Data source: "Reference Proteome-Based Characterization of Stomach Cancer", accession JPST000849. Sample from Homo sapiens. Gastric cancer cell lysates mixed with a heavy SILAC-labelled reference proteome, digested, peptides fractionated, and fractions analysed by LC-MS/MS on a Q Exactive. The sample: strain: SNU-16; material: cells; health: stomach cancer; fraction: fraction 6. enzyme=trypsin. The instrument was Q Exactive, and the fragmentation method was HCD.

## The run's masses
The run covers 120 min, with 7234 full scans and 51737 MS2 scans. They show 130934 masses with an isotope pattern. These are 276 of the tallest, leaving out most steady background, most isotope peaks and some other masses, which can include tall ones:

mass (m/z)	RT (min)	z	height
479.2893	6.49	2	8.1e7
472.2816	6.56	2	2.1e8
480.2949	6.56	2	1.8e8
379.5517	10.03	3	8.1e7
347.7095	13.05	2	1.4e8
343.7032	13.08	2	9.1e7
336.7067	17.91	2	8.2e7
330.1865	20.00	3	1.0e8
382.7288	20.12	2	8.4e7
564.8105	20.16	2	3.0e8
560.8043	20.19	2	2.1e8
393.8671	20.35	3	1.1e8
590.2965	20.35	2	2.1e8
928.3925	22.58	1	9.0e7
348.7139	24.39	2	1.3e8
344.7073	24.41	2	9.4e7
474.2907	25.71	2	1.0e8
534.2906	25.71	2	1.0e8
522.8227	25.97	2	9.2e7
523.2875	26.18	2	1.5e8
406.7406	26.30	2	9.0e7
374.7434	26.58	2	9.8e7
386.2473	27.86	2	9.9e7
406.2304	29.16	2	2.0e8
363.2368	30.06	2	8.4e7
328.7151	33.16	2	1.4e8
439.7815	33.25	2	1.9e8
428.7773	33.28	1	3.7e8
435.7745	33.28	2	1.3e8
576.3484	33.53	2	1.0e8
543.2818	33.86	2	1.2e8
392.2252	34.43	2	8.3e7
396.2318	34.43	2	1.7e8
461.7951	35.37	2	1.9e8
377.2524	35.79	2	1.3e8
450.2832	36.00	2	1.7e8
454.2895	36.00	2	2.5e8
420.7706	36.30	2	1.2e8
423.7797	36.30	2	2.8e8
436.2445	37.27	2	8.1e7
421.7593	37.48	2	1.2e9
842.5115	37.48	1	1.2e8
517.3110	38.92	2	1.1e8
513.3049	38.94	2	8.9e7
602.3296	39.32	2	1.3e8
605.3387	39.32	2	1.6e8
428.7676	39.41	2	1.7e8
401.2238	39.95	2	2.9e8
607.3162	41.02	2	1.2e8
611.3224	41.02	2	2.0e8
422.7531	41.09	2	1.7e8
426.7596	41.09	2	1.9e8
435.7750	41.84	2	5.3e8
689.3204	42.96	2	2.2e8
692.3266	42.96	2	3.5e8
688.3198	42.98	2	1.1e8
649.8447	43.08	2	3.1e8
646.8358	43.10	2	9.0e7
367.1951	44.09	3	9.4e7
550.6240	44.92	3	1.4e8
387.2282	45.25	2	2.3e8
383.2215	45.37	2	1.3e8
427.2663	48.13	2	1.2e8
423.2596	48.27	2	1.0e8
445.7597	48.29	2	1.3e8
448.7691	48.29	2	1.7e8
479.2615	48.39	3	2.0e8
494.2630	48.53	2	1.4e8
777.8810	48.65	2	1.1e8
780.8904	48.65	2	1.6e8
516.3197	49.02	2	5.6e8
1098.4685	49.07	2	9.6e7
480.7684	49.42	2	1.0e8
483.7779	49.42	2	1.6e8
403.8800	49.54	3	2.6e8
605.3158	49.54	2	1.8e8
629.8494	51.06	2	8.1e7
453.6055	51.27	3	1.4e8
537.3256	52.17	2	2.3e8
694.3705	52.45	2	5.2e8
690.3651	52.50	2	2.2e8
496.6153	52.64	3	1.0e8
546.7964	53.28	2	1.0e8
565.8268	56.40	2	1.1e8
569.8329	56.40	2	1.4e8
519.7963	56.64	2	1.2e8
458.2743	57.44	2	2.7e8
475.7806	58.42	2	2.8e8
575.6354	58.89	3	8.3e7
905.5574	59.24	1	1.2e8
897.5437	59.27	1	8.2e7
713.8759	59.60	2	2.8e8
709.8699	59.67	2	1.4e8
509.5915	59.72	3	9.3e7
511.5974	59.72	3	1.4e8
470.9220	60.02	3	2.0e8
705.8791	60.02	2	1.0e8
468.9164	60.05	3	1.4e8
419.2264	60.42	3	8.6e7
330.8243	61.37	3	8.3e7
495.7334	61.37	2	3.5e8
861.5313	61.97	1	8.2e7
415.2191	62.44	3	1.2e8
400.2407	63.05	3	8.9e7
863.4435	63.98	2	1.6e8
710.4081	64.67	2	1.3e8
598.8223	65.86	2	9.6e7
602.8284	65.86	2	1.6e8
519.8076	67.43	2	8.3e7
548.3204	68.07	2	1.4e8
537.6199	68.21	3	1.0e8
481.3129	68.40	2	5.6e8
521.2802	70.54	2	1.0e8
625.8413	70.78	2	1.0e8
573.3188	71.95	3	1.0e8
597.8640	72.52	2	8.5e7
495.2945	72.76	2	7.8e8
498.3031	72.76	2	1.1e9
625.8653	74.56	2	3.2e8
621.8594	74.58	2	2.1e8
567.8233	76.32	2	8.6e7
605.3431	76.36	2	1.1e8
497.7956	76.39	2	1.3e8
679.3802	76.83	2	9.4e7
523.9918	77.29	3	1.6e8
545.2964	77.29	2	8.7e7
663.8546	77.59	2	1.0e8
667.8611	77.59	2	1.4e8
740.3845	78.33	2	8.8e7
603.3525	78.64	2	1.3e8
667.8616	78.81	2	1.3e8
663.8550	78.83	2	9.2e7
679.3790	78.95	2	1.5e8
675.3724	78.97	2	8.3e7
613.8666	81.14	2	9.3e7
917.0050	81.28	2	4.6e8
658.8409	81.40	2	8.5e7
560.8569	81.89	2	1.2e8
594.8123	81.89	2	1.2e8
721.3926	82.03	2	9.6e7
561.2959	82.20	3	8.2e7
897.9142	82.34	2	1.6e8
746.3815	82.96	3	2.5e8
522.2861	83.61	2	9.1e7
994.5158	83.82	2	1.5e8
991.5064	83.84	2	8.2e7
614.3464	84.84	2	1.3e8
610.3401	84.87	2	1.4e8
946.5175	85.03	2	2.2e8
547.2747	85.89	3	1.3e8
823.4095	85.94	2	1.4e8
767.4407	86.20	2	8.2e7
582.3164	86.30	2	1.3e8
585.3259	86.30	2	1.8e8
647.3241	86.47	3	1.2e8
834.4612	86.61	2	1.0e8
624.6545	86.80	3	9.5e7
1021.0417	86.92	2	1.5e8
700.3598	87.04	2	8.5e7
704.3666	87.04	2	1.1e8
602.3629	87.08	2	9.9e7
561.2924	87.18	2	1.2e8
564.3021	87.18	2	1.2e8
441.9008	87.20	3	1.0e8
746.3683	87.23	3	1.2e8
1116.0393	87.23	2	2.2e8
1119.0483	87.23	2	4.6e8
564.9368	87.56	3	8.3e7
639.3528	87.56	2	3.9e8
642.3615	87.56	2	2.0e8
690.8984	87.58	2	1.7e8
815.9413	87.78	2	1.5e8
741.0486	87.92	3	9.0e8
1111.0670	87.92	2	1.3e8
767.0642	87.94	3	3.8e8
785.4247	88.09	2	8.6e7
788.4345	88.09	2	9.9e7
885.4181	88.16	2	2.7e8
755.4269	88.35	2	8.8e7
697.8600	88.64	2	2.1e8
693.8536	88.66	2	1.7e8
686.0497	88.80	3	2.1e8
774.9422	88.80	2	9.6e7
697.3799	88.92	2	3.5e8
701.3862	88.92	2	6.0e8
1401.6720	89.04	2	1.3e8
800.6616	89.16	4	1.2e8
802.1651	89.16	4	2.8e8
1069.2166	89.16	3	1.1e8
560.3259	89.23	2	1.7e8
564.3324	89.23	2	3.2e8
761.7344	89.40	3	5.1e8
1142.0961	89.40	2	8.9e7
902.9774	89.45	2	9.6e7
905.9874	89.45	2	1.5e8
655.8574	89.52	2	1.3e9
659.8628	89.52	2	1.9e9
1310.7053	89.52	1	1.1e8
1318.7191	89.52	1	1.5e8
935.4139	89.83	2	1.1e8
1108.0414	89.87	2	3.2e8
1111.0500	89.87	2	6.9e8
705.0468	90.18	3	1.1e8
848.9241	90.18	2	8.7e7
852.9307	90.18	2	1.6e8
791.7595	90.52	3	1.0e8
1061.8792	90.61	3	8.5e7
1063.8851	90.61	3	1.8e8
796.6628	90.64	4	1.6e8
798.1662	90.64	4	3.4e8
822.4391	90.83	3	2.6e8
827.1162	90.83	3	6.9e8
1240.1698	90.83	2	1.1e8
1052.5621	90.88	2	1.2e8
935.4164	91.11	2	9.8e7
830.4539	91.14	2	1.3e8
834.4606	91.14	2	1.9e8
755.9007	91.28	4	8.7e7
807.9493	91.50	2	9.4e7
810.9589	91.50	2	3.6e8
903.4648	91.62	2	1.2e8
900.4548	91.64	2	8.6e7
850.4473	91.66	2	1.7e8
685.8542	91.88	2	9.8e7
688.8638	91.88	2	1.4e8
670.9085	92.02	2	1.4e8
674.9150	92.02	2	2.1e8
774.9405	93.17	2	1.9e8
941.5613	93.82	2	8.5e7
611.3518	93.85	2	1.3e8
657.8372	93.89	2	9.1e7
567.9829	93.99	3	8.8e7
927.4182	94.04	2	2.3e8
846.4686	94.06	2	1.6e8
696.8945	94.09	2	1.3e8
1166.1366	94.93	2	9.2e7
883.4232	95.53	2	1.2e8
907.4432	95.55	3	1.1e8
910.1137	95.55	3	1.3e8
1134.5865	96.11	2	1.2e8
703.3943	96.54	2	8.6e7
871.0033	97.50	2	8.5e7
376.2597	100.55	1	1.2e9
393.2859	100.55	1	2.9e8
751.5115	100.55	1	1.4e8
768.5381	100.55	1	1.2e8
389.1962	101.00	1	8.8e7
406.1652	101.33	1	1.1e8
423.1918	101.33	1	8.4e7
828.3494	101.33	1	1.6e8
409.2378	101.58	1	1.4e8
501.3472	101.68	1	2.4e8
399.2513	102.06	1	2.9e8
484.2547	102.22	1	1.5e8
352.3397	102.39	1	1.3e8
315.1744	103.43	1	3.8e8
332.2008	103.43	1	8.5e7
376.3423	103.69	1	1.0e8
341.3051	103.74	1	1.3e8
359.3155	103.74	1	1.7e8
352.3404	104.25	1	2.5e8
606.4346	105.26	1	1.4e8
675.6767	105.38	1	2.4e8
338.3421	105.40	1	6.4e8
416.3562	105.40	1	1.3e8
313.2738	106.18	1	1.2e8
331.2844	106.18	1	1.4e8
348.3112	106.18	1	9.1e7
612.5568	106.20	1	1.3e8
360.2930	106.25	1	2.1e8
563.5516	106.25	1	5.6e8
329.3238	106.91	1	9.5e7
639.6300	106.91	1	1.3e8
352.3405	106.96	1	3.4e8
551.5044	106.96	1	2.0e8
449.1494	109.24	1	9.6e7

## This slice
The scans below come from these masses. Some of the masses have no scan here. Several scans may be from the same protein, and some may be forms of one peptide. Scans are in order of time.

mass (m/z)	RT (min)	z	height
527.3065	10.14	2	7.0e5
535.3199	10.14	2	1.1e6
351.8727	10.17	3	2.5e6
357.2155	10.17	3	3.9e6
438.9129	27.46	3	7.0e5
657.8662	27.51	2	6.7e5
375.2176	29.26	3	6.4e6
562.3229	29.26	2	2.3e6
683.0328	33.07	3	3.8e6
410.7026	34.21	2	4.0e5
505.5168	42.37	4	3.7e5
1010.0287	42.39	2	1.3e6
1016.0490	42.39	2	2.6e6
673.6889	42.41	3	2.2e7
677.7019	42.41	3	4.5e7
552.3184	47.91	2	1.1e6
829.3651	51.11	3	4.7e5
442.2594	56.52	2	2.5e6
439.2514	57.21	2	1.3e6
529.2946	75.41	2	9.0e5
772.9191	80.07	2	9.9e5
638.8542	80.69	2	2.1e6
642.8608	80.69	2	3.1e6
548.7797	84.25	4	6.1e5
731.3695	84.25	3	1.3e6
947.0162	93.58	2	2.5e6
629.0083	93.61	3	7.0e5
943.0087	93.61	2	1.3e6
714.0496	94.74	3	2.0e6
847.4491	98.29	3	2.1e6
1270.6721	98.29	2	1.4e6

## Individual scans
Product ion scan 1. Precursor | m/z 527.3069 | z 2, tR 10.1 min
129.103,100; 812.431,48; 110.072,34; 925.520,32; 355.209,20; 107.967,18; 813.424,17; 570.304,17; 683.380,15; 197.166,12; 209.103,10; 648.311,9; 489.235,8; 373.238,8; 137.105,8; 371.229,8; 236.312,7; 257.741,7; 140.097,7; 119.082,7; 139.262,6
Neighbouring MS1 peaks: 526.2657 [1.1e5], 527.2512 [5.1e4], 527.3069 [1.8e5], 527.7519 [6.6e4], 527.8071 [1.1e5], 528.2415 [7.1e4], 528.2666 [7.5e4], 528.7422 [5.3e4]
Matched peaks:
355.209,y3 +HAK
570.304,y5 +SQ
683.380,y6 +I
812.431,y7 +E
925.520,y8 +I
371.229,b3 +KIE
129.103,y1-H2O
209.103,internal-HA
110.072,immonium H
Best hit: KIEISQHAK 0.99

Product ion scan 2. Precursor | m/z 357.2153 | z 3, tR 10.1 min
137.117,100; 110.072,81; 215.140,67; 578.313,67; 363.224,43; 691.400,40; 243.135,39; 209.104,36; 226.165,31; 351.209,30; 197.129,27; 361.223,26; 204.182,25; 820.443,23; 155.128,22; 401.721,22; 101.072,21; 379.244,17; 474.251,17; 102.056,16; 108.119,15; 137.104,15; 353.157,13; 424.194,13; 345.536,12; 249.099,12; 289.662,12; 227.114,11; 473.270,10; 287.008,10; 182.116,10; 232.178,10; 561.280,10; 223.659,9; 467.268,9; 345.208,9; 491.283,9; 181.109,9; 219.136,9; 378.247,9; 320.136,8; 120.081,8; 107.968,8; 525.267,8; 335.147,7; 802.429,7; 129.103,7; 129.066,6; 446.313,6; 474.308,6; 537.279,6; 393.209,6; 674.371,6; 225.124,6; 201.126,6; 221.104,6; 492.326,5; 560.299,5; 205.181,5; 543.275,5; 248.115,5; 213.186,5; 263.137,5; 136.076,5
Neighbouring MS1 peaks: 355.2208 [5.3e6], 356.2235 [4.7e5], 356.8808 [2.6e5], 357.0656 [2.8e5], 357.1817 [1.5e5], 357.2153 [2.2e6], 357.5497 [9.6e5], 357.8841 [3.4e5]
Matched peaks:
155.128,y1 +K(+8.01)
226.165,y2 +A
363.224,y3 +H
182.116,y3^2
491.283,y4 +Q
578.313,y5 +S
289.662,y5^2
691.400,y6 +I
820.443,y7 +E
467.268,y8^2 +I
379.244,b3 +K(+8.01)IE
492.326,b4 +I
137.117,y1-H2O
473.270,y4-H2O
560.299,y5-H2O
674.371,y6-NH3
802.429,y7-H2O
401.721,y7-H2O^2
345.208,b6-H2O^2
181.109,internal-HA-CO
201.126,internal-IS
209.104,internal-HA
215.140,internal-IE-CO
225.124,internal-IE-H2O
243.135,internal-IE
335.147,internal-SQH-H2O
353.157,internal-SQH
424.194,internal-SQHA
101.072,immonium Q
102.056,immonium E
110.072,immonium H
Best hit: K(+8.01)IEISQHAK(+8.01) 0.90

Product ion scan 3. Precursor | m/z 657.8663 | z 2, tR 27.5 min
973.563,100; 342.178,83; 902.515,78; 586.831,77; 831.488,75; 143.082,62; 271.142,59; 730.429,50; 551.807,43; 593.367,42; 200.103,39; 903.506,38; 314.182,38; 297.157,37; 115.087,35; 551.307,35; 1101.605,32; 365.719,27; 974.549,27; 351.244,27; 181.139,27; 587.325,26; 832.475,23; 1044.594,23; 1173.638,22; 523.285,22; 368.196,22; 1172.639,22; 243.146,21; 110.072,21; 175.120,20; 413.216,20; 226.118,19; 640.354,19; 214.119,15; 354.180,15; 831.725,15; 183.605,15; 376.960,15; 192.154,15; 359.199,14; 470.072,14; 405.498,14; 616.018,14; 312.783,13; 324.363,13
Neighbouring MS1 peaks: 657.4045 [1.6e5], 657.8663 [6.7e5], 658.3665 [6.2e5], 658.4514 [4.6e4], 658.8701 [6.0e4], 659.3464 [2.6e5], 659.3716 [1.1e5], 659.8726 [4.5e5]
Matched peaks:
181.139,y1 +R(+6.02)
351.244,y3 +VA
593.367,y5 +LE
730.429,y6 +H
831.488,y7 +T
902.515,y8 +A
973.563,y9 +A
1044.594,y10 +A
1101.605,y11 +G
551.307,y11^2
1172.639,y12 +A
586.831,y12^2
143.082,b2 +AA
214.119,b3 +A
271.142,b4 +G
342.178,b5 +A
413.216,b6 +A
523.285,b12-H2O^2
115.087,a2
243.146,a4
314.182,a5
200.103,internal-AAG
110.072,immonium H
551.807,y11^2 isotope
1173.638,y12 isotope
Best hit: AAAGAAATHLEVAR(+6.02) 0.99

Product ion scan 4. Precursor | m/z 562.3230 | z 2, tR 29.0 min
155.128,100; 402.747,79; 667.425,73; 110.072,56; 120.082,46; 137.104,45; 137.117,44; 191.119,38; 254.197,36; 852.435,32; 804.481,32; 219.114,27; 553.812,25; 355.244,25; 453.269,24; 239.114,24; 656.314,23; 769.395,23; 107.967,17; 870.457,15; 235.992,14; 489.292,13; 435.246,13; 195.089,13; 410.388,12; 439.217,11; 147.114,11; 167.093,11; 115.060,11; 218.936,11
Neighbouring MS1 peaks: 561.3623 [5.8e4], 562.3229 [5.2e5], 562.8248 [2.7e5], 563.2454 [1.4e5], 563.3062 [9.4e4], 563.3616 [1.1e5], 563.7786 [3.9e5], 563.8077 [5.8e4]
Matched peaks:
155.128,y1 +K(+8.01)
254.197,y2 +V
355.244,y3 +T
667.425,y7
804.481,y8 +H
402.747,y8^2
453.269,y9^2 +T
219.114,b2 +FA
656.314,b7
769.395,b8 +L
870.457,b9 +T
137.117,y1-H2O
439.217,b4-H2O
852.435,b9-H2O
191.119,a2
553.812,p-NH3^2
167.093,internal-HG-CO
195.089,internal-HG
239.114,internal-TH
110.072,immonium H
120.082,immonium F
Best hit: FATHGAALTVK(+8.01) 0.99

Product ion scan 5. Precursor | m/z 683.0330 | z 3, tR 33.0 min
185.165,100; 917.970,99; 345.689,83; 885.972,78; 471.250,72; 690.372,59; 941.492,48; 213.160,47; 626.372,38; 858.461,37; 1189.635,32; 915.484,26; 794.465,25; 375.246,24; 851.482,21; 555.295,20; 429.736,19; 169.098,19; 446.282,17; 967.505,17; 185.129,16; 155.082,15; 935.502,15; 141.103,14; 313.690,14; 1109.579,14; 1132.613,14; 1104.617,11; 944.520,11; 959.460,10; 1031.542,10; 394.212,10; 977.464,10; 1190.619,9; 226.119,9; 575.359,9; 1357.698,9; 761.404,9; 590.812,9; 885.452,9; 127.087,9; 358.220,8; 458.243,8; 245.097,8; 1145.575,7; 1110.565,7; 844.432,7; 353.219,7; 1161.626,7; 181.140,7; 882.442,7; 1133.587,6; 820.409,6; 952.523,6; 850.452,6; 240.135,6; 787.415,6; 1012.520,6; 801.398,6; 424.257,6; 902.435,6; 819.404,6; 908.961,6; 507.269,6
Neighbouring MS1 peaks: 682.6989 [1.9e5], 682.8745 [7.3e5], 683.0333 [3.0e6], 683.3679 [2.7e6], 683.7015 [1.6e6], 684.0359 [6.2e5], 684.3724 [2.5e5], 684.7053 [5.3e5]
Matched peaks:
181.140,y1 +R(+6.02)
375.246,y3 +PP
446.282,y4 +A
690.372,y6 +PM(+15.99)
345.689,y6^2
761.404,y7 +A
858.461,y8 +P
429.736,y8^2
915.484,y9 +G
458.243,y9^2
882.442,y17^2
917.970,y18^2 +A
967.505,y19^2 +V
213.160,b2 +IV
575.359,b5 +AER(+6.02)
944.520,b9
1031.542,b10 +S
1132.613,b11 +T
1189.635,b12 +G
1357.698,b14 +PA
801.398,b16^2 +PM(+15.99)
885.452,b18^2 +AP
358.220,y3-NH3
626.372,y6-CH4SO
313.690,y6-CH4SO^2
794.465,y8-CH4SO
851.482,y9-CH4SO
850.452,y17-CH4SO^2
885.972,y18-CH4SO^2
908.961,y18-H2O^2
935.502,y19-CH4SO^2
507.269,b10-H2O^2
185.165,a2
1104.617,a11
127.087,internal-PG-CO
141.103,internal-PA-CO
155.082,internal-PG
169.098,internal-PA
226.119,internal-GPA
245.097,internal-PM(+15.99)
Best hit: IVAER(+6.02)PGTNSTGPAPM(+15.99)APPR(+6.02) 0.99

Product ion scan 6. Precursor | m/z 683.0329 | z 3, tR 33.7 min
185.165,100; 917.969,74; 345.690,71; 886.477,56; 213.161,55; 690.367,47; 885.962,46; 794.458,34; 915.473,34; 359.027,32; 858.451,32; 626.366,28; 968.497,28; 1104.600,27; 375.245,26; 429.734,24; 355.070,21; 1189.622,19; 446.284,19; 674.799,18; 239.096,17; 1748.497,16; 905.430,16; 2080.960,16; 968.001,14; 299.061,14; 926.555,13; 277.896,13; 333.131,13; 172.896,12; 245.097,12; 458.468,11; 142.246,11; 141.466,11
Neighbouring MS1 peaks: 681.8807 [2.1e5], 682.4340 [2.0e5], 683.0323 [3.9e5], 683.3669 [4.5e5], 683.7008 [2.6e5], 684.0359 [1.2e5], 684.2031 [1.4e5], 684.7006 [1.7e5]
The same precursor as scan 5. Recurring here: that scan's y3, y4, y6, y6^2, y8, y8^2, y9 and y18^2.
Matched peaks:
375.245,y3 +PPR(+6.02)
446.284,y4 +A
690.367,y6 +PM(+15.99)
345.690,y6^2
858.451,y8 +PA
429.734,y8^2
915.473,y9 +G
917.969,y18^2
213.161,b2 +IV
1189.622,b12
794.458,y8-CH4SO
185.165,a2
245.097,internal-PM(+15.99)
Best hit: IVAER(+6.02)PGTNSTGPAPM(+15.99)APPR(+6.02) 0.90

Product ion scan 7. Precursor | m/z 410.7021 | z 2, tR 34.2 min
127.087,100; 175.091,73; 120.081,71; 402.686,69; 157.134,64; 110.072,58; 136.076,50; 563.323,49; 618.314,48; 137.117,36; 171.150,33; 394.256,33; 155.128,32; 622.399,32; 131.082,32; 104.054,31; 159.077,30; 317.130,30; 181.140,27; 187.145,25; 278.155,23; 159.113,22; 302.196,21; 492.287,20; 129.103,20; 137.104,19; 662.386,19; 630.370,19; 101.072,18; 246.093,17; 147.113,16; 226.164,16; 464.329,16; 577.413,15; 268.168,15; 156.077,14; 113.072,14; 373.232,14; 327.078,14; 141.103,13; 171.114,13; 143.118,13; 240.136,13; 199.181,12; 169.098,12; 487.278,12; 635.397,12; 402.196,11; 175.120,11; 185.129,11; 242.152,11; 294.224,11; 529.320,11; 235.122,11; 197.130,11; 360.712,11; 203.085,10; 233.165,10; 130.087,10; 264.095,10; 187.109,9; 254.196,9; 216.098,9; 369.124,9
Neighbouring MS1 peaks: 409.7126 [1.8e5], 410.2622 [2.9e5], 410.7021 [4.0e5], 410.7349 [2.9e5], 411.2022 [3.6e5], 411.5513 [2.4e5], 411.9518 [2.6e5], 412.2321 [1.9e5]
Matched peaks:
155.128,y1 +K(+8.01)
302.196,y2 +F
373.232,y3 +A
487.278,y4 +N
618.314,y5 +M
203.085,b2 +AM
137.117,y1-H2O
175.091,a2
317.130,internal-MNA
104.054,immonium M
120.081,immonium F
Best hit: AMMNAFK(+8.01) 0.85

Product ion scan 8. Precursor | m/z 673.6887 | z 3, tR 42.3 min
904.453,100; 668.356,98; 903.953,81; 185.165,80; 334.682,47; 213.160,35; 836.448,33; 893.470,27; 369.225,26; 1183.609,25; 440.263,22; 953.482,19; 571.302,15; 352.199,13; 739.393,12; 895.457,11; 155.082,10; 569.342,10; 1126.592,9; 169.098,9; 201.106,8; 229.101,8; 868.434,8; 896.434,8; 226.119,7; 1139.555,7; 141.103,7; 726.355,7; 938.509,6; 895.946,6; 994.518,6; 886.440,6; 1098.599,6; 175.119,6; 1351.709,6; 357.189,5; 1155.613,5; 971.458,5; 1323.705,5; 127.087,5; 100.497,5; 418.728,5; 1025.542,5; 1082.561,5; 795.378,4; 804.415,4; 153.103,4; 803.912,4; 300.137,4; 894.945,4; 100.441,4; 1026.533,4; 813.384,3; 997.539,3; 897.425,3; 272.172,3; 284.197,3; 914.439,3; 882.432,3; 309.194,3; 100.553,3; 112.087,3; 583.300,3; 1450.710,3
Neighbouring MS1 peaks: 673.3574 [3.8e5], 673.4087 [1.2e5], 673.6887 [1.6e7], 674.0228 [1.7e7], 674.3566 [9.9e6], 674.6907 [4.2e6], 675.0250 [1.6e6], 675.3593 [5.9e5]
Against scan 5, the neutral mass is about 28.03 Da lighter. Recurring here: scan 5's b2. Shifted by that mass, divided by the ion's charge: that scan's y17^2 to 868.434, y18^2 to 903.953, y19^2 to 953.482.
Matched peaks:
175.119,y1 +R
272.172,y2 +P
369.225,y3 +P
440.263,y4 +A
571.302,y5 +M
668.356,y6 +P
334.682,y6^2
739.393,y7 +A
836.448,y8 +P
418.728,y8^2
893.470,y9 +G
994.518,y10 +T
1450.710,y15
803.912,y16^2 +R
868.434,y17^2 +E
903.953,y18^2 +A
953.482,y19^2 +V
213.160,b2 +IV
284.197,b3 +A
569.342,b5 +ER
938.509,b9
1025.542,b10 +S
1126.592,b11 +T
1183.609,b12 +G
1351.709,b14 +PA
352.199,y3-NH3
894.945,y18-H2O^2
583.300,b12-H2O^2
185.165,a2
997.539,a10
1098.599,a11
1155.613,a12
1323.705,a14
127.087,internal-PG-CO
141.103,internal-PA-CO
155.082,internal-PG
169.098,internal-PA
201.106,internal-PM-CO
226.119,internal-GPA
229.101,internal-PM
300.137,internal-APM
357.189,internal-AER
112.087,immonium R-NH3
804.415,y16^2 isotope
904.453,y18^2 isotope
Best hit: IVAERPGTNSTGPAPMAPPR 0.99

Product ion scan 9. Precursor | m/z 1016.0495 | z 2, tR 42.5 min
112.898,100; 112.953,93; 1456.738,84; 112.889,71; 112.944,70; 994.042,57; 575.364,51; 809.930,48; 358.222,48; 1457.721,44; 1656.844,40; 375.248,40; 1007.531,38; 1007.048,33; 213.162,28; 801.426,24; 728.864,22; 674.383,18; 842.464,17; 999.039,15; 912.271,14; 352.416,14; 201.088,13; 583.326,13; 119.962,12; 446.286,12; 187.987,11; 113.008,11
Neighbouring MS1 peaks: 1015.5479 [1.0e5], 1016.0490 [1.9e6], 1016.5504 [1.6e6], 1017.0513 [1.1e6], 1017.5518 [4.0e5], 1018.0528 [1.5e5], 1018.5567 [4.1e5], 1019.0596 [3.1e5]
Against scan 6, this peptide measures about 15.99 Da lighter. The peaks in common include scan 6's b2, y3 and y4. Moved by the same mass: scan 6's y6 to 674.383, y8 to 842.464.
Matched peaks:
375.248,y3 +PPR(+6.02)
446.286,y4 +A
674.383,y6 +PM
842.464,y8 +PA
1456.738,y15
728.864,y15^2
809.930,y16^2 +R(+6.02)
213.162,b2 +IV
575.364,b5 +AER(+6.02)
1656.844,b17
358.222,y3-NH3
801.426,y16-NH3^2
1007.048,p-H2O^2
1007.531,p-NH3^2
201.088,internal-AE
Best hit: IVAER(+6.02)PGTNSTGPAPMAPPR(+6.02) 0.90

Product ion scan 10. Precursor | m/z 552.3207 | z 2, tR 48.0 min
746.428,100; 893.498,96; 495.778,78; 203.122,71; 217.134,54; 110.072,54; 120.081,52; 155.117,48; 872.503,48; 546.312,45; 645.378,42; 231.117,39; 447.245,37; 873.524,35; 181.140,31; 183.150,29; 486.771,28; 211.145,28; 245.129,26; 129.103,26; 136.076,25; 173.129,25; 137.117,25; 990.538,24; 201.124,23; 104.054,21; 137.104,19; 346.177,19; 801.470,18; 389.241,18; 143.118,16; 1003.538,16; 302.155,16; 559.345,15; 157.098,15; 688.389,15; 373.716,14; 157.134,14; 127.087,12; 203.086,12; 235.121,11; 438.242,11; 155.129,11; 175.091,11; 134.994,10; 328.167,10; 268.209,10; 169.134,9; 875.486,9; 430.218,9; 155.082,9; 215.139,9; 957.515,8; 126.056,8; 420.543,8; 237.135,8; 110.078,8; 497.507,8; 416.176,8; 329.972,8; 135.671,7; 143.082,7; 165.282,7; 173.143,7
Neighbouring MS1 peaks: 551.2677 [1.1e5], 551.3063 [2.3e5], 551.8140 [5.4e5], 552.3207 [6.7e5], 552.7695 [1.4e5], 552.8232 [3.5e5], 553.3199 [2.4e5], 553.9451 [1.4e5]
Matched peaks:
181.140,y1 +R(+6.02)
447.245,y3 +HE
546.312,y4 +V
645.378,y5 +V
746.428,y6 +T
373.716,y6^2
893.498,y7 +F
495.778,y8^2 +P
211.145,b2 +LP
430.218,y3-NH3
875.486,y7-H2O
438.242,y7-H2O^2
486.771,y8-H2O^2
183.150,a2
173.129,internal-TV-CO
201.124,internal-TV
217.134,internal-PF-CO
237.135,internal-VH
245.129,internal-PF
328.167,internal-PFT-H2O
346.177,internal-PFT
110.072,immonium H
120.081,immonium F
Best hit: LPFTVVHER(+6.02) 0.99

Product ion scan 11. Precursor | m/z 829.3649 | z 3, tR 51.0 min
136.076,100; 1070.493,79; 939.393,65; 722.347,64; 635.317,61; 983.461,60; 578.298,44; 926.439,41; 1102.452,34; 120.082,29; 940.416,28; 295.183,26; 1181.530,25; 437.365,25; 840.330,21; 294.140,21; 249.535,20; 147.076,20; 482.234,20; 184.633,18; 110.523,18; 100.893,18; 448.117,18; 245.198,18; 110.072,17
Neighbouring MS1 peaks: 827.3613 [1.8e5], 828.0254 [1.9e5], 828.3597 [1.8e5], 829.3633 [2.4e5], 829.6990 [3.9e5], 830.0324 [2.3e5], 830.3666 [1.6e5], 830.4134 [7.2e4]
Matched peaks:
295.183,y2 +NR(+6.02)
578.298,y5 +PGE
635.317,y6 +G
722.347,y7 +S
926.439,y9 +GF
983.461,y10 +G
1070.493,y11 +S
840.330,b8
939.393,b9 +V
1102.452,b10 +Y
1181.530,y12-H2O
110.072,immonium H
120.082,immonium F
136.076,immonium Y
Best hit: QDHPSSMGVYGQESGGFSGPGENR(+6.02) 0.90

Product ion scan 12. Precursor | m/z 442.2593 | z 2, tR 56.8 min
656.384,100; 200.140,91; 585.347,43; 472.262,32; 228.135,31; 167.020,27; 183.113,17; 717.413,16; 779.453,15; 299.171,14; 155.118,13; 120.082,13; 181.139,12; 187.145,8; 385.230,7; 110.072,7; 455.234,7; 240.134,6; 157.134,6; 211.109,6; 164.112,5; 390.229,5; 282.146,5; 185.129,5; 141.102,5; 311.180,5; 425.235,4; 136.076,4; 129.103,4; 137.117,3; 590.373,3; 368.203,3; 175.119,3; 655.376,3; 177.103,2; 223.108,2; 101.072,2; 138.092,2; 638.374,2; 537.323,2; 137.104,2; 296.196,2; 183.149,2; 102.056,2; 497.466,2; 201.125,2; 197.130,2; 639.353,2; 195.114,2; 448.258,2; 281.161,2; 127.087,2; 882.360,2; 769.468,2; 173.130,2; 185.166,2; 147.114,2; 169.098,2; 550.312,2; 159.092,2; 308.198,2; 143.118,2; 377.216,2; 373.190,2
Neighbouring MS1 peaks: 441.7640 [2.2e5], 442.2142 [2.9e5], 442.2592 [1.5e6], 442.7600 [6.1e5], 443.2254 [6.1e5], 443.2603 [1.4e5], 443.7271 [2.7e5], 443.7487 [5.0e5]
Matched peaks:
181.139,y1 +R(+6.02)
385.230,y3 +GF
472.262,y4 +S
585.347,y5 +L
656.384,y6 +A
769.468,y7 +L
228.135,b2 +NL
299.171,b3 +A
164.112,y1-NH3
311.180,y2-NH3
368.203,y3-NH3
455.234,y4-NH3
638.374,y6-H2O
639.353,y6-NH3
211.109,b2-NH3
281.161,b3-H2O
282.146,b3-NH3
200.140,a2
157.134,internal-LA-CO
173.130,internal-LS-CO
183.113,internal-LS-H2O
185.129,internal-LA
201.125,internal-LS
120.082,immonium F
Best hit: NLALSGFR(+6.02) 0.99

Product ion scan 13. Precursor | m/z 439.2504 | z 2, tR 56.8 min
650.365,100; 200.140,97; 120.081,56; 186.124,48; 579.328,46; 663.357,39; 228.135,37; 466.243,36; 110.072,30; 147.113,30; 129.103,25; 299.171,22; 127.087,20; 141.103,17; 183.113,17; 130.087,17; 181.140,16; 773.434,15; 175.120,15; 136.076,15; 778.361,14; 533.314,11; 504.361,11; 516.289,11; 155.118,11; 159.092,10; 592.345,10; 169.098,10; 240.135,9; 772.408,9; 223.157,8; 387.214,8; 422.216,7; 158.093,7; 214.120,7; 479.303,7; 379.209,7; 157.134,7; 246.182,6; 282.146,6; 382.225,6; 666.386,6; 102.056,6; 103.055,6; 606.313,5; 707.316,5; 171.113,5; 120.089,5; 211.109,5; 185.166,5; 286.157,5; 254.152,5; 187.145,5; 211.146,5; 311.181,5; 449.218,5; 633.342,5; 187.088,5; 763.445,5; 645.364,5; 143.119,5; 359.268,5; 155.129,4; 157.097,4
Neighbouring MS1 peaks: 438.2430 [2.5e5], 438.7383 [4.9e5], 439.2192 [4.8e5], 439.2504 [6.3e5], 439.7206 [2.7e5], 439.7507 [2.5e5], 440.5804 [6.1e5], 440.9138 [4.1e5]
Against scan 12, this peptide measures about 6.02 Da lighter. The peaks in common include scan 12's b2 and b3. Shifted by that mass: that scan's y1 to 175.120, y3 to 379.209, y4 to 466.243, y5 to 579.328, y6 to 650.365.
Matched peaks:
175.120,y1 +R
379.209,y3 +GF
466.243,y4 +S
579.328,y5 +L
650.365,y6 +A
763.445,y7 +L
382.225,y7^2
228.135,b2 +NL
299.171,b3 +A
158.093,y1-NH3
449.218,y4-NH3
633.342,y6-NH3
211.109,b2-NH3
282.146,b3-NH3
200.140,a2
120.081,immonium F
Best hit: NLALSGFR 0.99

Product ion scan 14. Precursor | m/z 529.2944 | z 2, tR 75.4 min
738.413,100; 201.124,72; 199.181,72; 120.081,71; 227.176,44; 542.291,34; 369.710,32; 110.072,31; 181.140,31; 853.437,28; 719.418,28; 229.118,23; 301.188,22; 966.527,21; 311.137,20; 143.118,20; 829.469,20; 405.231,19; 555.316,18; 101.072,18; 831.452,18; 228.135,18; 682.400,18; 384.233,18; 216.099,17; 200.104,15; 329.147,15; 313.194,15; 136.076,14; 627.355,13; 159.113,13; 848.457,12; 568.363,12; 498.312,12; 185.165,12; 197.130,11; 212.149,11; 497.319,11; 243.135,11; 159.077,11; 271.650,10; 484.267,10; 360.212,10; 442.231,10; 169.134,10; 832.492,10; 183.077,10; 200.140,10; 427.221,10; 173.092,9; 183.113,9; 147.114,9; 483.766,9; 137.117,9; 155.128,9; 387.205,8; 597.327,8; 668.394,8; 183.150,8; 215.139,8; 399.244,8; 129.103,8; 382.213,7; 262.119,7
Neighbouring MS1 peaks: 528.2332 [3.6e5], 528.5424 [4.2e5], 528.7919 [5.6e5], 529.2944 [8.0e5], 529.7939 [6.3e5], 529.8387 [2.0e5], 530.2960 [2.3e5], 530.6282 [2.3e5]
Matched peaks:
155.128,y1 +K(+8.01)
212.149,y2 +G
313.194,y3 +T
384.233,y4 +A
497.319,y5 +I
568.363,y6 +A
682.400,y7 +N
829.469,y8 +F
229.118,b2 +DL
137.117,y1-H2O
201.124,a2
120.081,immonium F
Best hit: DLFNAIATGK(+8.01) 0.99

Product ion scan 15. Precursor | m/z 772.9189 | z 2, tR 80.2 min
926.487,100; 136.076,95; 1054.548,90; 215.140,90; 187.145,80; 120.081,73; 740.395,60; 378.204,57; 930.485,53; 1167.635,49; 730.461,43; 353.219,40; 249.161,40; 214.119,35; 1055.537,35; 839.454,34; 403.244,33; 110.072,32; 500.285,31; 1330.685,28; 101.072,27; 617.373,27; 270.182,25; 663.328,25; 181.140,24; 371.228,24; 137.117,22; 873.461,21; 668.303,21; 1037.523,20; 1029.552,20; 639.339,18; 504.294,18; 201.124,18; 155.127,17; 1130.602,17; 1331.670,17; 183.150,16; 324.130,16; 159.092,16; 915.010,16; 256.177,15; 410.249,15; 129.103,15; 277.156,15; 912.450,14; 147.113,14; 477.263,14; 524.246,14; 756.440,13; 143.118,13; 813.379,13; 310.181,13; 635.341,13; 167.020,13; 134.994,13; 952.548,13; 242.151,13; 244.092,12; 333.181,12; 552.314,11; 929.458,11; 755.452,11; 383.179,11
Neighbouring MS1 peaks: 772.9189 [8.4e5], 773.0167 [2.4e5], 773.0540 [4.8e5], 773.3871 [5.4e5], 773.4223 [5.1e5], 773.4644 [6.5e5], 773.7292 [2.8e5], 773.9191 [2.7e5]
Matched peaks:
181.140,y1 +R(+6.02)
310.181,y2 +E
552.314,y4 +IE
639.339,y5 +S
740.395,y6 +T
839.454,y7 +V
926.487,y8 +S
1054.548,y9 +Q
1167.635,y10 +L
1330.685,y11 +Y
215.140,b2 +TL
378.204,b3 +Y
1037.523,y9-NH3
187.145,a2
201.124,internal-VT
242.151,internal-LQ
249.161,internal-LY-CO
277.156,internal-LY
101.072,immonium Q
136.076,immonium Y
Best hit: TLYLQSVTSIEER(+6.02) 0.99

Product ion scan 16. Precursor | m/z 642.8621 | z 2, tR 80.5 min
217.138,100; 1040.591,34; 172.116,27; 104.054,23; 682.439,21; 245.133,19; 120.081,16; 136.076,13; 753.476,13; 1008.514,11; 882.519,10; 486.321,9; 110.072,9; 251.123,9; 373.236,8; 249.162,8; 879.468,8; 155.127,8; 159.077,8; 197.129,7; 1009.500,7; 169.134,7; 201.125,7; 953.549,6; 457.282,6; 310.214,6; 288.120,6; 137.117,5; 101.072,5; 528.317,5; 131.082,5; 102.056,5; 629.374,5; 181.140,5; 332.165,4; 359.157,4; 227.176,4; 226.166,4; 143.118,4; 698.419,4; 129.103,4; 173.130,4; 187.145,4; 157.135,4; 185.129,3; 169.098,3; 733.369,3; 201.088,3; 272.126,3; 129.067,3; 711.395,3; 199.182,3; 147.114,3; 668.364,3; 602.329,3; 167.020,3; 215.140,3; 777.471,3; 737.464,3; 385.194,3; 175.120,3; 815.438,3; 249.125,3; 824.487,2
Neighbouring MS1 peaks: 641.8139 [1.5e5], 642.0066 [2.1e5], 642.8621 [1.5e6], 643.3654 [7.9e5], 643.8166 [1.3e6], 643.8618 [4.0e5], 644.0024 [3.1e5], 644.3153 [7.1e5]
Matched peaks:
155.127,y1 +K(+8.01)
226.166,y2 +A
373.236,y3 +F
486.321,y4 +L
682.439,y6 +PV
753.476,y7 +A
882.519,y8 +E
953.549,y9 +A
1040.591,y10 +S
245.133,b2 +MI
332.165,b3 +S
137.117,y1-H2O
385.194,b4-H2O
217.138,a2
131.082,internal-SA-CO
159.077,internal-SA
169.098,internal-AP
169.134,internal-PV-CO
173.130,internal-IS-CO
197.129,internal-PV
201.088,internal-AE
201.125,internal-IS
272.126,internal-AEA
288.120,internal-SAE
310.214,internal-PVL
359.157,internal-SAEA
457.282,internal-PVLF
528.317,internal-PVLFA
102.056,immonium E
104.054,immonium M
120.081,immonium F
Best hit: MISAEAPVLFAK(+8.01) 0.99

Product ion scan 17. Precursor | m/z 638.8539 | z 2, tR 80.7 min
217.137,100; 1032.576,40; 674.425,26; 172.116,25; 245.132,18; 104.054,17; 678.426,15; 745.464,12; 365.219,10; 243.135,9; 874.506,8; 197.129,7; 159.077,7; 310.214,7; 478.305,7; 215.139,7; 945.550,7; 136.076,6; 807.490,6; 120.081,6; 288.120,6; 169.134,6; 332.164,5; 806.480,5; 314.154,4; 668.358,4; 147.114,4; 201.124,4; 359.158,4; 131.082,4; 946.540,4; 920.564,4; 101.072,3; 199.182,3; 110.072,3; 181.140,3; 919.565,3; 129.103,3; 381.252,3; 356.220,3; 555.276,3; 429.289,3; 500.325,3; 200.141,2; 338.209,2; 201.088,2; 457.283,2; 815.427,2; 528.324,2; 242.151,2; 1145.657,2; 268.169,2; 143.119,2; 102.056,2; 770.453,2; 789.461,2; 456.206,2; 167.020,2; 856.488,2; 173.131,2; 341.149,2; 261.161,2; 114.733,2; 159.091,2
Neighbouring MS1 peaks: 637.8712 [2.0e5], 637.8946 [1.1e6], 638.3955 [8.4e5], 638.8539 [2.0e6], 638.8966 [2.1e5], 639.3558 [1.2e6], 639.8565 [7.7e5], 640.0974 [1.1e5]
Compared with scan 16, this peptide measures about 8.02 Da lighter. Shared peaks include that scan's b2 and b3. Shifted by that mass: scan 16's y1 to 147.114, y3 to 365.219, y4 to 478.305, y6 to 674.425, y7 to 745.464.
Matched peaks:
147.114,y1 +K
365.219,y3 +FA
478.305,y4 +L
674.425,y6 +PV
745.464,y7 +A
874.506,y8 +E
945.550,y9 +A
1032.576,y10 +S
1145.657,y11 +I
245.132,b2 +MI
332.164,b3 +S
129.103,y1-H2O
200.141,y2-H2O
201.124,y2-NH3
856.488,y8-H2O
314.154,b3-H2O
217.137,a2
131.082,internal-SA-CO
159.077,internal-SA
169.134,internal-PV-CO
197.129,internal-PV
201.088,internal-AE
261.161,internal-LF
268.169,internal-APV
288.120,internal-SAE
310.214,internal-PVL
359.158,internal-SAEA
381.252,internal-APVL
457.283,internal-PVLF
528.324,internal-PVLFA
102.056,immonium E
104.054,immonium M
120.081,immonium F
Best hit: MISAEAPVLFAK 0.99

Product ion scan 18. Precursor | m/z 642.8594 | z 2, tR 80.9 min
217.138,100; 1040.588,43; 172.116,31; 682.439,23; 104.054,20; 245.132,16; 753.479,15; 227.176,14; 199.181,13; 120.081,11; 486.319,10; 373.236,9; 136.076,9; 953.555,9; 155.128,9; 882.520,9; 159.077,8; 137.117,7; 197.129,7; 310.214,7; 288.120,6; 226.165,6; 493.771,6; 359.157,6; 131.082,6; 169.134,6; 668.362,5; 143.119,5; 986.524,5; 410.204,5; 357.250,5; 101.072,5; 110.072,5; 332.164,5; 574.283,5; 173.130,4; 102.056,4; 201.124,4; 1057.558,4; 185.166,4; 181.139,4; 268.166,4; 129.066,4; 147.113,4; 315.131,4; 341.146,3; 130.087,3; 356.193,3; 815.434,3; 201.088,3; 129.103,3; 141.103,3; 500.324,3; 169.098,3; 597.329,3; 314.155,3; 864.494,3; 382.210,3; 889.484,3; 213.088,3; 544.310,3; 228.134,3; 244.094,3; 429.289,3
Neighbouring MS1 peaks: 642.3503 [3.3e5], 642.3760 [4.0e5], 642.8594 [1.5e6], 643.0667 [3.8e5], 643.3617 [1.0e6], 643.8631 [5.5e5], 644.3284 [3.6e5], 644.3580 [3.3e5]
The same precursor as scan 16 and at about the same time. The peaks in common include scan 16's y2, y3, y4, y6, y7, y8, y9 and y10.
Matched peaks:
155.128,y1 +K(+8.01)
226.165,y2 +A
373.236,y3 +F
486.319,y4 +L
682.439,y6 +PV
753.479,y7 +A
882.520,y8 +E
953.555,y9 +A
1040.588,y10 +S
245.132,b2 +MI
332.164,b3 +S
137.117,y1-H2O
314.155,b3-H2O
217.138,a2
131.082,internal-SA-CO
141.103,internal-AP-CO
159.077,internal-SA
169.098,internal-AP
169.134,internal-PV-CO
173.130,internal-IS-CO
197.129,internal-PV
201.088,internal-AE
201.124,internal-IS
268.166,internal-APV
288.120,internal-SAE
310.214,internal-PVL
359.157,internal-SAEA
102.056,immonium E
104.054,immonium M
120.081,immonium F
Best hit: MISAEAPVLFAK(+8.01) 0.99

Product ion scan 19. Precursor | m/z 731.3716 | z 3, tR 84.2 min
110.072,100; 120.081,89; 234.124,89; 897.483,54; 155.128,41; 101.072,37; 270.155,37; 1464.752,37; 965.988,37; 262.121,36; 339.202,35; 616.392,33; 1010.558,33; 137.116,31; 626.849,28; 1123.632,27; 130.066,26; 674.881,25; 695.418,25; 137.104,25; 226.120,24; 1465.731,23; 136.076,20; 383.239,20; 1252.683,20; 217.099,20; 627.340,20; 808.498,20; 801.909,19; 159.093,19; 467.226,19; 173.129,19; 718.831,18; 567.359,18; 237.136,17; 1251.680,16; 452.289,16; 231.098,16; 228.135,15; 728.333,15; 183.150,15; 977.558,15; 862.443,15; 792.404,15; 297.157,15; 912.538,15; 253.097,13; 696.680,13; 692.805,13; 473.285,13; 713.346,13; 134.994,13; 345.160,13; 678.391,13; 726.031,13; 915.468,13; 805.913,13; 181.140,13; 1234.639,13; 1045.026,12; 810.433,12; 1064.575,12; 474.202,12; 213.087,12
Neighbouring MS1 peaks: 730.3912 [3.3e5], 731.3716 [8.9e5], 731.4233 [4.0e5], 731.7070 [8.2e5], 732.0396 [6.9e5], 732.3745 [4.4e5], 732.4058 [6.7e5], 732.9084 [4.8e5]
Matched peaks:
155.128,y1 +K(+8.01)
270.155,y2 +D
383.239,y3 +L
567.359,y5 +AL
695.418,y6 +Q
808.498,y7 +I
473.285,y8^2 +H
1252.683,y11 +YGS
626.849,y11^2
1464.752,y13 +PD
915.468,y16^2 +EVH
965.988,y17^2 +T
262.121,b2 +NF
728.333,b6
692.805,b12^2
137.116,y1-H2O
678.391,y6-NH3
339.202,y6-H2O^2
792.404,y14-H2O^2
345.160,b3-H2O
474.202,b4-H2O
234.124,a2
213.087,internal-PD
231.098,internal-TE
237.136,internal-VH
467.226,internal-TEVH
101.072,immonium Q
110.072,immonium H
120.081,immonium F
136.076,immonium Y
Best hit: NFTEVHPDYGSHIQALLDK(+8.01) 0.99

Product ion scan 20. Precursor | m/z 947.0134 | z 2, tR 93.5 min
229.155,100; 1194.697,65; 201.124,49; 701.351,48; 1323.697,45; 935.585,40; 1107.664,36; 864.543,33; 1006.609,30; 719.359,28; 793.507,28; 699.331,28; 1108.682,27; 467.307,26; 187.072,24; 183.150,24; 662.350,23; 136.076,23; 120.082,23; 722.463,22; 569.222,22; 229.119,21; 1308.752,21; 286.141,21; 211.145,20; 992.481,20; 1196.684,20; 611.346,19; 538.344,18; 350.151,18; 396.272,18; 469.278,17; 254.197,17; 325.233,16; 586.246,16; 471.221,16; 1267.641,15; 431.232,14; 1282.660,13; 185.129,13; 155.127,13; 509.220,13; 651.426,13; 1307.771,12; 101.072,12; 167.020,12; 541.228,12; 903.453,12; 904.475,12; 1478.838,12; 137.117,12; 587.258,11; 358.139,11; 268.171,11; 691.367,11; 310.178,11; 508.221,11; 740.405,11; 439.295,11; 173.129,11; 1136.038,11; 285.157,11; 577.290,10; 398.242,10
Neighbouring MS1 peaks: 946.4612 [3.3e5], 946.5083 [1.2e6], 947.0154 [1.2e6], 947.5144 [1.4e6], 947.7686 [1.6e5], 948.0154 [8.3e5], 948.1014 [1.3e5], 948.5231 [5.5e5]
Matched peaks:
155.127,y1 +K(+8.01)
254.197,y2 +V
325.233,y3 +A
396.272,y4 +A
467.307,y5 +A
538.344,y6 +A
651.426,y7 +L
722.463,y8 +A
793.507,y9 +A
864.543,y10 +A
935.585,y11 +A
1006.609,y12 +A
1107.664,y13 +T
1194.697,y14 +S
1307.771,y15 +L
1478.838,y17 +GN
229.119,b2 +DI
286.141,b3 +G
586.246,b6 +EGN
699.331,b7 +L
137.117,y1-H2O
569.222,b6-NH3
201.124,a2
185.129,internal-AL
187.072,internal-GE
285.157,internal-GNL
358.139,internal-GEGN
Best hit: DIGEGNLSTAAAAALAAAAVK(+8.01) 0.99

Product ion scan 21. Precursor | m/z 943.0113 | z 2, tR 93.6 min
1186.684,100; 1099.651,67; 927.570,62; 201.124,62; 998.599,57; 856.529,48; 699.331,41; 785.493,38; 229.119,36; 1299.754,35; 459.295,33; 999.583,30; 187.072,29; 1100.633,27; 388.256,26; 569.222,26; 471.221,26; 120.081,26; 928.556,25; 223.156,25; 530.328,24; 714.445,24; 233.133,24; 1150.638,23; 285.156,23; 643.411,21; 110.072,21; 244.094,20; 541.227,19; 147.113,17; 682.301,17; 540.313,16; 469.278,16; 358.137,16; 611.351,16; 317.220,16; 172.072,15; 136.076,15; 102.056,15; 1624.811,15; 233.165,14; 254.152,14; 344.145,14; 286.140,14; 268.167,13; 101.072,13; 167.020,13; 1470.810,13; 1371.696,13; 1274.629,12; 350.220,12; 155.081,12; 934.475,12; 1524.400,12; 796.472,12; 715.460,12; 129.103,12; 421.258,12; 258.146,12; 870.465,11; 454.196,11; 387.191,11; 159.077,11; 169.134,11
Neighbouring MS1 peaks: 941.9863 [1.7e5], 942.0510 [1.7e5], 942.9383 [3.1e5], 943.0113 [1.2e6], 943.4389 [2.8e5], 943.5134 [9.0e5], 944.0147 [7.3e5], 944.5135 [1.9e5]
Compared with scan 20, the neutral mass is about 8.00 Da lighter. Recurring here: scan 20's b2, b3 and b7. Moved by the same mass: scan 20's y3 to 317.220, y5 to 459.295, y6 to 530.328, y7 to 643.411, y8 to 714.445.
Matched peaks:
147.113,y1 +K
317.220,y3 +AV
388.256,y4 +A
459.295,y5 +A
530.328,y6 +A
643.411,y7 +L
714.445,y8 +A
785.493,y9 +A
856.529,y10 +A
927.570,y11 +A
998.599,y12 +A
1099.651,y13 +T
1186.684,y14 +S
1299.754,y15 +L
1470.810,y17 +GN
229.119,b2 +DI
286.140,b3 +G
699.331,b7
129.103,y1-H2O
454.196,b5-H2O
569.222,b6-NH3
682.301,b7-NH3
201.124,a2
258.146,a3
934.475,p-NH3^2
159.077,internal-GE-CO
172.072,internal-GN
187.072,internal-GE
244.094,internal-GEG
285.156,internal-GNL
358.137,internal-GEGN
102.056,immonium E
Best hit: DIGEGNLSTAAAAALAAAAVK 0.99

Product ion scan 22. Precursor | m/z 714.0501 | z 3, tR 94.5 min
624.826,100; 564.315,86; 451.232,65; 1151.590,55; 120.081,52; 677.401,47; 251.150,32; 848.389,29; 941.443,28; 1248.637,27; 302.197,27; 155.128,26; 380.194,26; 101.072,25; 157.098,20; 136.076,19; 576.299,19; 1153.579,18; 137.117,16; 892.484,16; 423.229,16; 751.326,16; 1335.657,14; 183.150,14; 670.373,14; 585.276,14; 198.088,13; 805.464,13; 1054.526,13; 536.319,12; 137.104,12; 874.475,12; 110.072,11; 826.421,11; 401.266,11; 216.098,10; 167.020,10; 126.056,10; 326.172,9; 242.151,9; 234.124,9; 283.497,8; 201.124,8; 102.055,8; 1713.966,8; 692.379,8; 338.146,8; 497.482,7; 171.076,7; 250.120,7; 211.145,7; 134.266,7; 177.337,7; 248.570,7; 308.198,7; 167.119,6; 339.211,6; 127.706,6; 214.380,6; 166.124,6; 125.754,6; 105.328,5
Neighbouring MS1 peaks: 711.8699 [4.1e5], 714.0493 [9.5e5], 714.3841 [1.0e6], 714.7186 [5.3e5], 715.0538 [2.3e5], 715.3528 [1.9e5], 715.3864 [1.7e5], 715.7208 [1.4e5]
Matched peaks:
155.128,y1 +K(+8.01)
302.197,y2 +F
401.266,y3 +V
826.421,y6 +YFD
941.443,y7 +D
1054.526,y8 +I
1151.590,y9 +P
576.299,y9^2
1248.637,y10 +P
624.826,y10^2
251.150,b2 +IH
380.194,b3 +E
451.232,b4 +A
564.315,b5 +I
677.401,b6 +I
805.464,b7 +Q
892.484,b8 +S
137.117,y1-H2O
874.475,b8-H2O
536.319,a5
183.150,internal-PI-CO
198.088,internal-QS-H2O
211.145,internal-PI
216.098,internal-QS
242.151,internal-IQ
308.198,internal-PPI
326.172,internal-PID
338.146,internal-HEA
101.072,immonium Q
102.055,immonium E
110.072,immonium H
120.081,immonium F
136.076,immonium Y
Best hit: IHEAIIQSPPIDYFDVFK(+8.01) 0.99

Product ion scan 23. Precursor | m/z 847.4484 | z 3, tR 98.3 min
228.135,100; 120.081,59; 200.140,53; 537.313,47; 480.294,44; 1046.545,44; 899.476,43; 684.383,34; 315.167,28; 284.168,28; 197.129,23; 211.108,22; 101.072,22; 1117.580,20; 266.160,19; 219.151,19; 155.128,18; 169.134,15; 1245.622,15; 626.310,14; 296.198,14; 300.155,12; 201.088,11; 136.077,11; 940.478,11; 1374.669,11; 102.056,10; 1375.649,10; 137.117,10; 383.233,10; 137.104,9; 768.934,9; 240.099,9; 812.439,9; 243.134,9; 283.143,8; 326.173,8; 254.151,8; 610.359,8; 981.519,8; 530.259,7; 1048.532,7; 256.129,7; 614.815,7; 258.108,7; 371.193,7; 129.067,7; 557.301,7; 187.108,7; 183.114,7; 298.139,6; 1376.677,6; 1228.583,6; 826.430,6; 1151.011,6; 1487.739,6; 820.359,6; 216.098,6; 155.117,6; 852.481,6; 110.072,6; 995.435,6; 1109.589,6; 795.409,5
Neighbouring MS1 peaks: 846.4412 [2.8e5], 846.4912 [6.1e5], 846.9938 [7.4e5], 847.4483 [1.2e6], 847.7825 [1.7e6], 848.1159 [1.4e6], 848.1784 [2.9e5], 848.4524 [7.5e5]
Matched peaks:
155.128,y1 +K(+8.01)
284.168,y2 +E
383.233,y3 +V
480.294,y4 +P
537.313,y5 +G
684.383,y6 +F
812.439,y7 +Q
899.476,y8 +S
1046.545,y9 +F
1117.580,y10 +A
1245.622,y11 +Q
1374.669,y12 +E
228.135,b2 +NL
315.167,b3 +S
610.359,b6 +PVV
940.478,b9 +SNE
137.117,y1-H2O
266.160,y2-H2O
183.114,y3-H2O^2
795.409,y7-NH3
614.815,y11-NH3^2
211.108,b2-NH3
298.139,b3-NH3
200.140,a2
169.134,internal-PV-CO
187.108,internal-VS
197.129,internal-PV
216.098,internal-SQ
240.099,internal-EQ-H2O
243.134,internal-EL
254.151,internal-GPV
258.108,internal-EQ
296.198,internal-PVV
326.173,internal-PVE
371.193,internal-LEQ
101.072,immonium Q
102.056,immonium E
120.081,immonium F
Best hit: NLSPVVSNELLEQAFSQFGPVEK(+8.01) 0.99

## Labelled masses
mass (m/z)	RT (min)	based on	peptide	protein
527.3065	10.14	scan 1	KIEISQHAK	RPL37A
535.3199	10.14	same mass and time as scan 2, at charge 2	K(+8.01)IEISQHAK(+8.01)	RPL37A
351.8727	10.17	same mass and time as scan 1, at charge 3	KIEISQHAK	RPL37A
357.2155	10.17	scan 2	K(+8.01)IEISQHAK(+8.01)	RPL37A
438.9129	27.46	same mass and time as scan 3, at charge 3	AAAGAAATHLEVAR(+6.02)	PIGS
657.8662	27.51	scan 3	AAAGAAATHLEVAR(+6.02)	PIGS
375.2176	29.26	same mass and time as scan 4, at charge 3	FATHGAALTVK(+8.01)	PSPC1
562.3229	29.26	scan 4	FATHGAALTVK(+8.01)	PSPC1
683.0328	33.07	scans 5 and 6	IVAER(+6.02)PGTNSTGPAPM(+15.99)APPR(+6.02)	TRIM28
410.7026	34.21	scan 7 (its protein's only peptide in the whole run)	AMMNAFK(+8.01)	GTF2B (rests on one peptide)
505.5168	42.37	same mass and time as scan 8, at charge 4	IVAERPGTNSTGPAPMAPPR	TRIM28
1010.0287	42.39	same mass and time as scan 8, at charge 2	IVAERPGTNSTGPAPMAPPR	TRIM28
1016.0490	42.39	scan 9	IVAER(+6.02)PGTNSTGPAPMAPPR(+6.02)	TRIM28
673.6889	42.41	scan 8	IVAERPGTNSTGPAPMAPPR	TRIM28
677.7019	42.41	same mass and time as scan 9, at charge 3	IVAER(+6.02)PGTNSTGPAPMAPPR(+6.02)	TRIM28
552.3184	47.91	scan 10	LPFTVVHER(+6.02)	PIGS
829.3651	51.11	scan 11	QDHPSSMGVYGQESGGFSGPGENR(+6.02)	EWSR1
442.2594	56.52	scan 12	NLALSGFR(+6.02)	UBA3
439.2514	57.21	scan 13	NLALSGFR	UBA3
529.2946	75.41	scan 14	DLFNAIATGK(+8.01)	CAT
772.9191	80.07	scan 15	TLYLQSVTSIEER(+6.02)	UBA3
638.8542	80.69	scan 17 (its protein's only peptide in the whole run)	MISAEAPVLFAK	NFYC (rests on one peptide)
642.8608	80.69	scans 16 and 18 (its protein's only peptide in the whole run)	MISAEAPVLFAK(+8.01)	NFYC (rests on one peptide)
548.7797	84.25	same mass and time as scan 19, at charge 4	NFTEVHPDYGSHIQALLDK(+8.01)	CAT
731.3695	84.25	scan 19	NFTEVHPDYGSHIQALLDK(+8.01)	CAT
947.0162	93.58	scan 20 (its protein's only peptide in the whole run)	DIGEGNLSTAAAAALAAAAVK(+8.01)	SMARCC2 (rests on one peptide)
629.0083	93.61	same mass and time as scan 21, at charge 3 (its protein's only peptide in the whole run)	DIGEGNLSTAAAAALAAAAVK	SMARCC2 (rests on one peptide)
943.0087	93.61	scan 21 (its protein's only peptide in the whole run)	DIGEGNLSTAAAAALAAAAVK	SMARCC2 (rests on one peptide)
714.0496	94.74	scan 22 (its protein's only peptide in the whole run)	IHEAIIQSPPIDYFDVFK(+8.01)	ARMT1 (rests on one peptide)
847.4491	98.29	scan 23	NLSPVVSNELLEQAFSQFGPVEK(+8.01)	PSPC1
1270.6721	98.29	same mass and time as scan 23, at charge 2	NLSPVVSNELLEQAFSQFGPVEK(+8.01)	PSPC1

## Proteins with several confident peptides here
- Scans 3 and 10: 2 peptides of GPI-anchor transamidase component PIGS (PIGS, Q96S52). These scans cover residues 2-15 and 82-90 of its 555 residues.
- Scans 4 and 23: 2 peptides of Paraspeckle component 1 (PSPC1, Q8WXF1). These scans cover residues 151-184 of its 523 residues.
- Scans 12, 13 and 15: 2 peptides of NEDD8-activating enzyme E1 catalytic subunit (UBA3, Q8TBC4). These scans cover residues 87-94 and 412-424 of its 463 residues.
- Scans 14 and 19: 2 peptides of Catalase (CAT, P04040). These scans cover residues 264-273 and 481-499 of its 527 residues.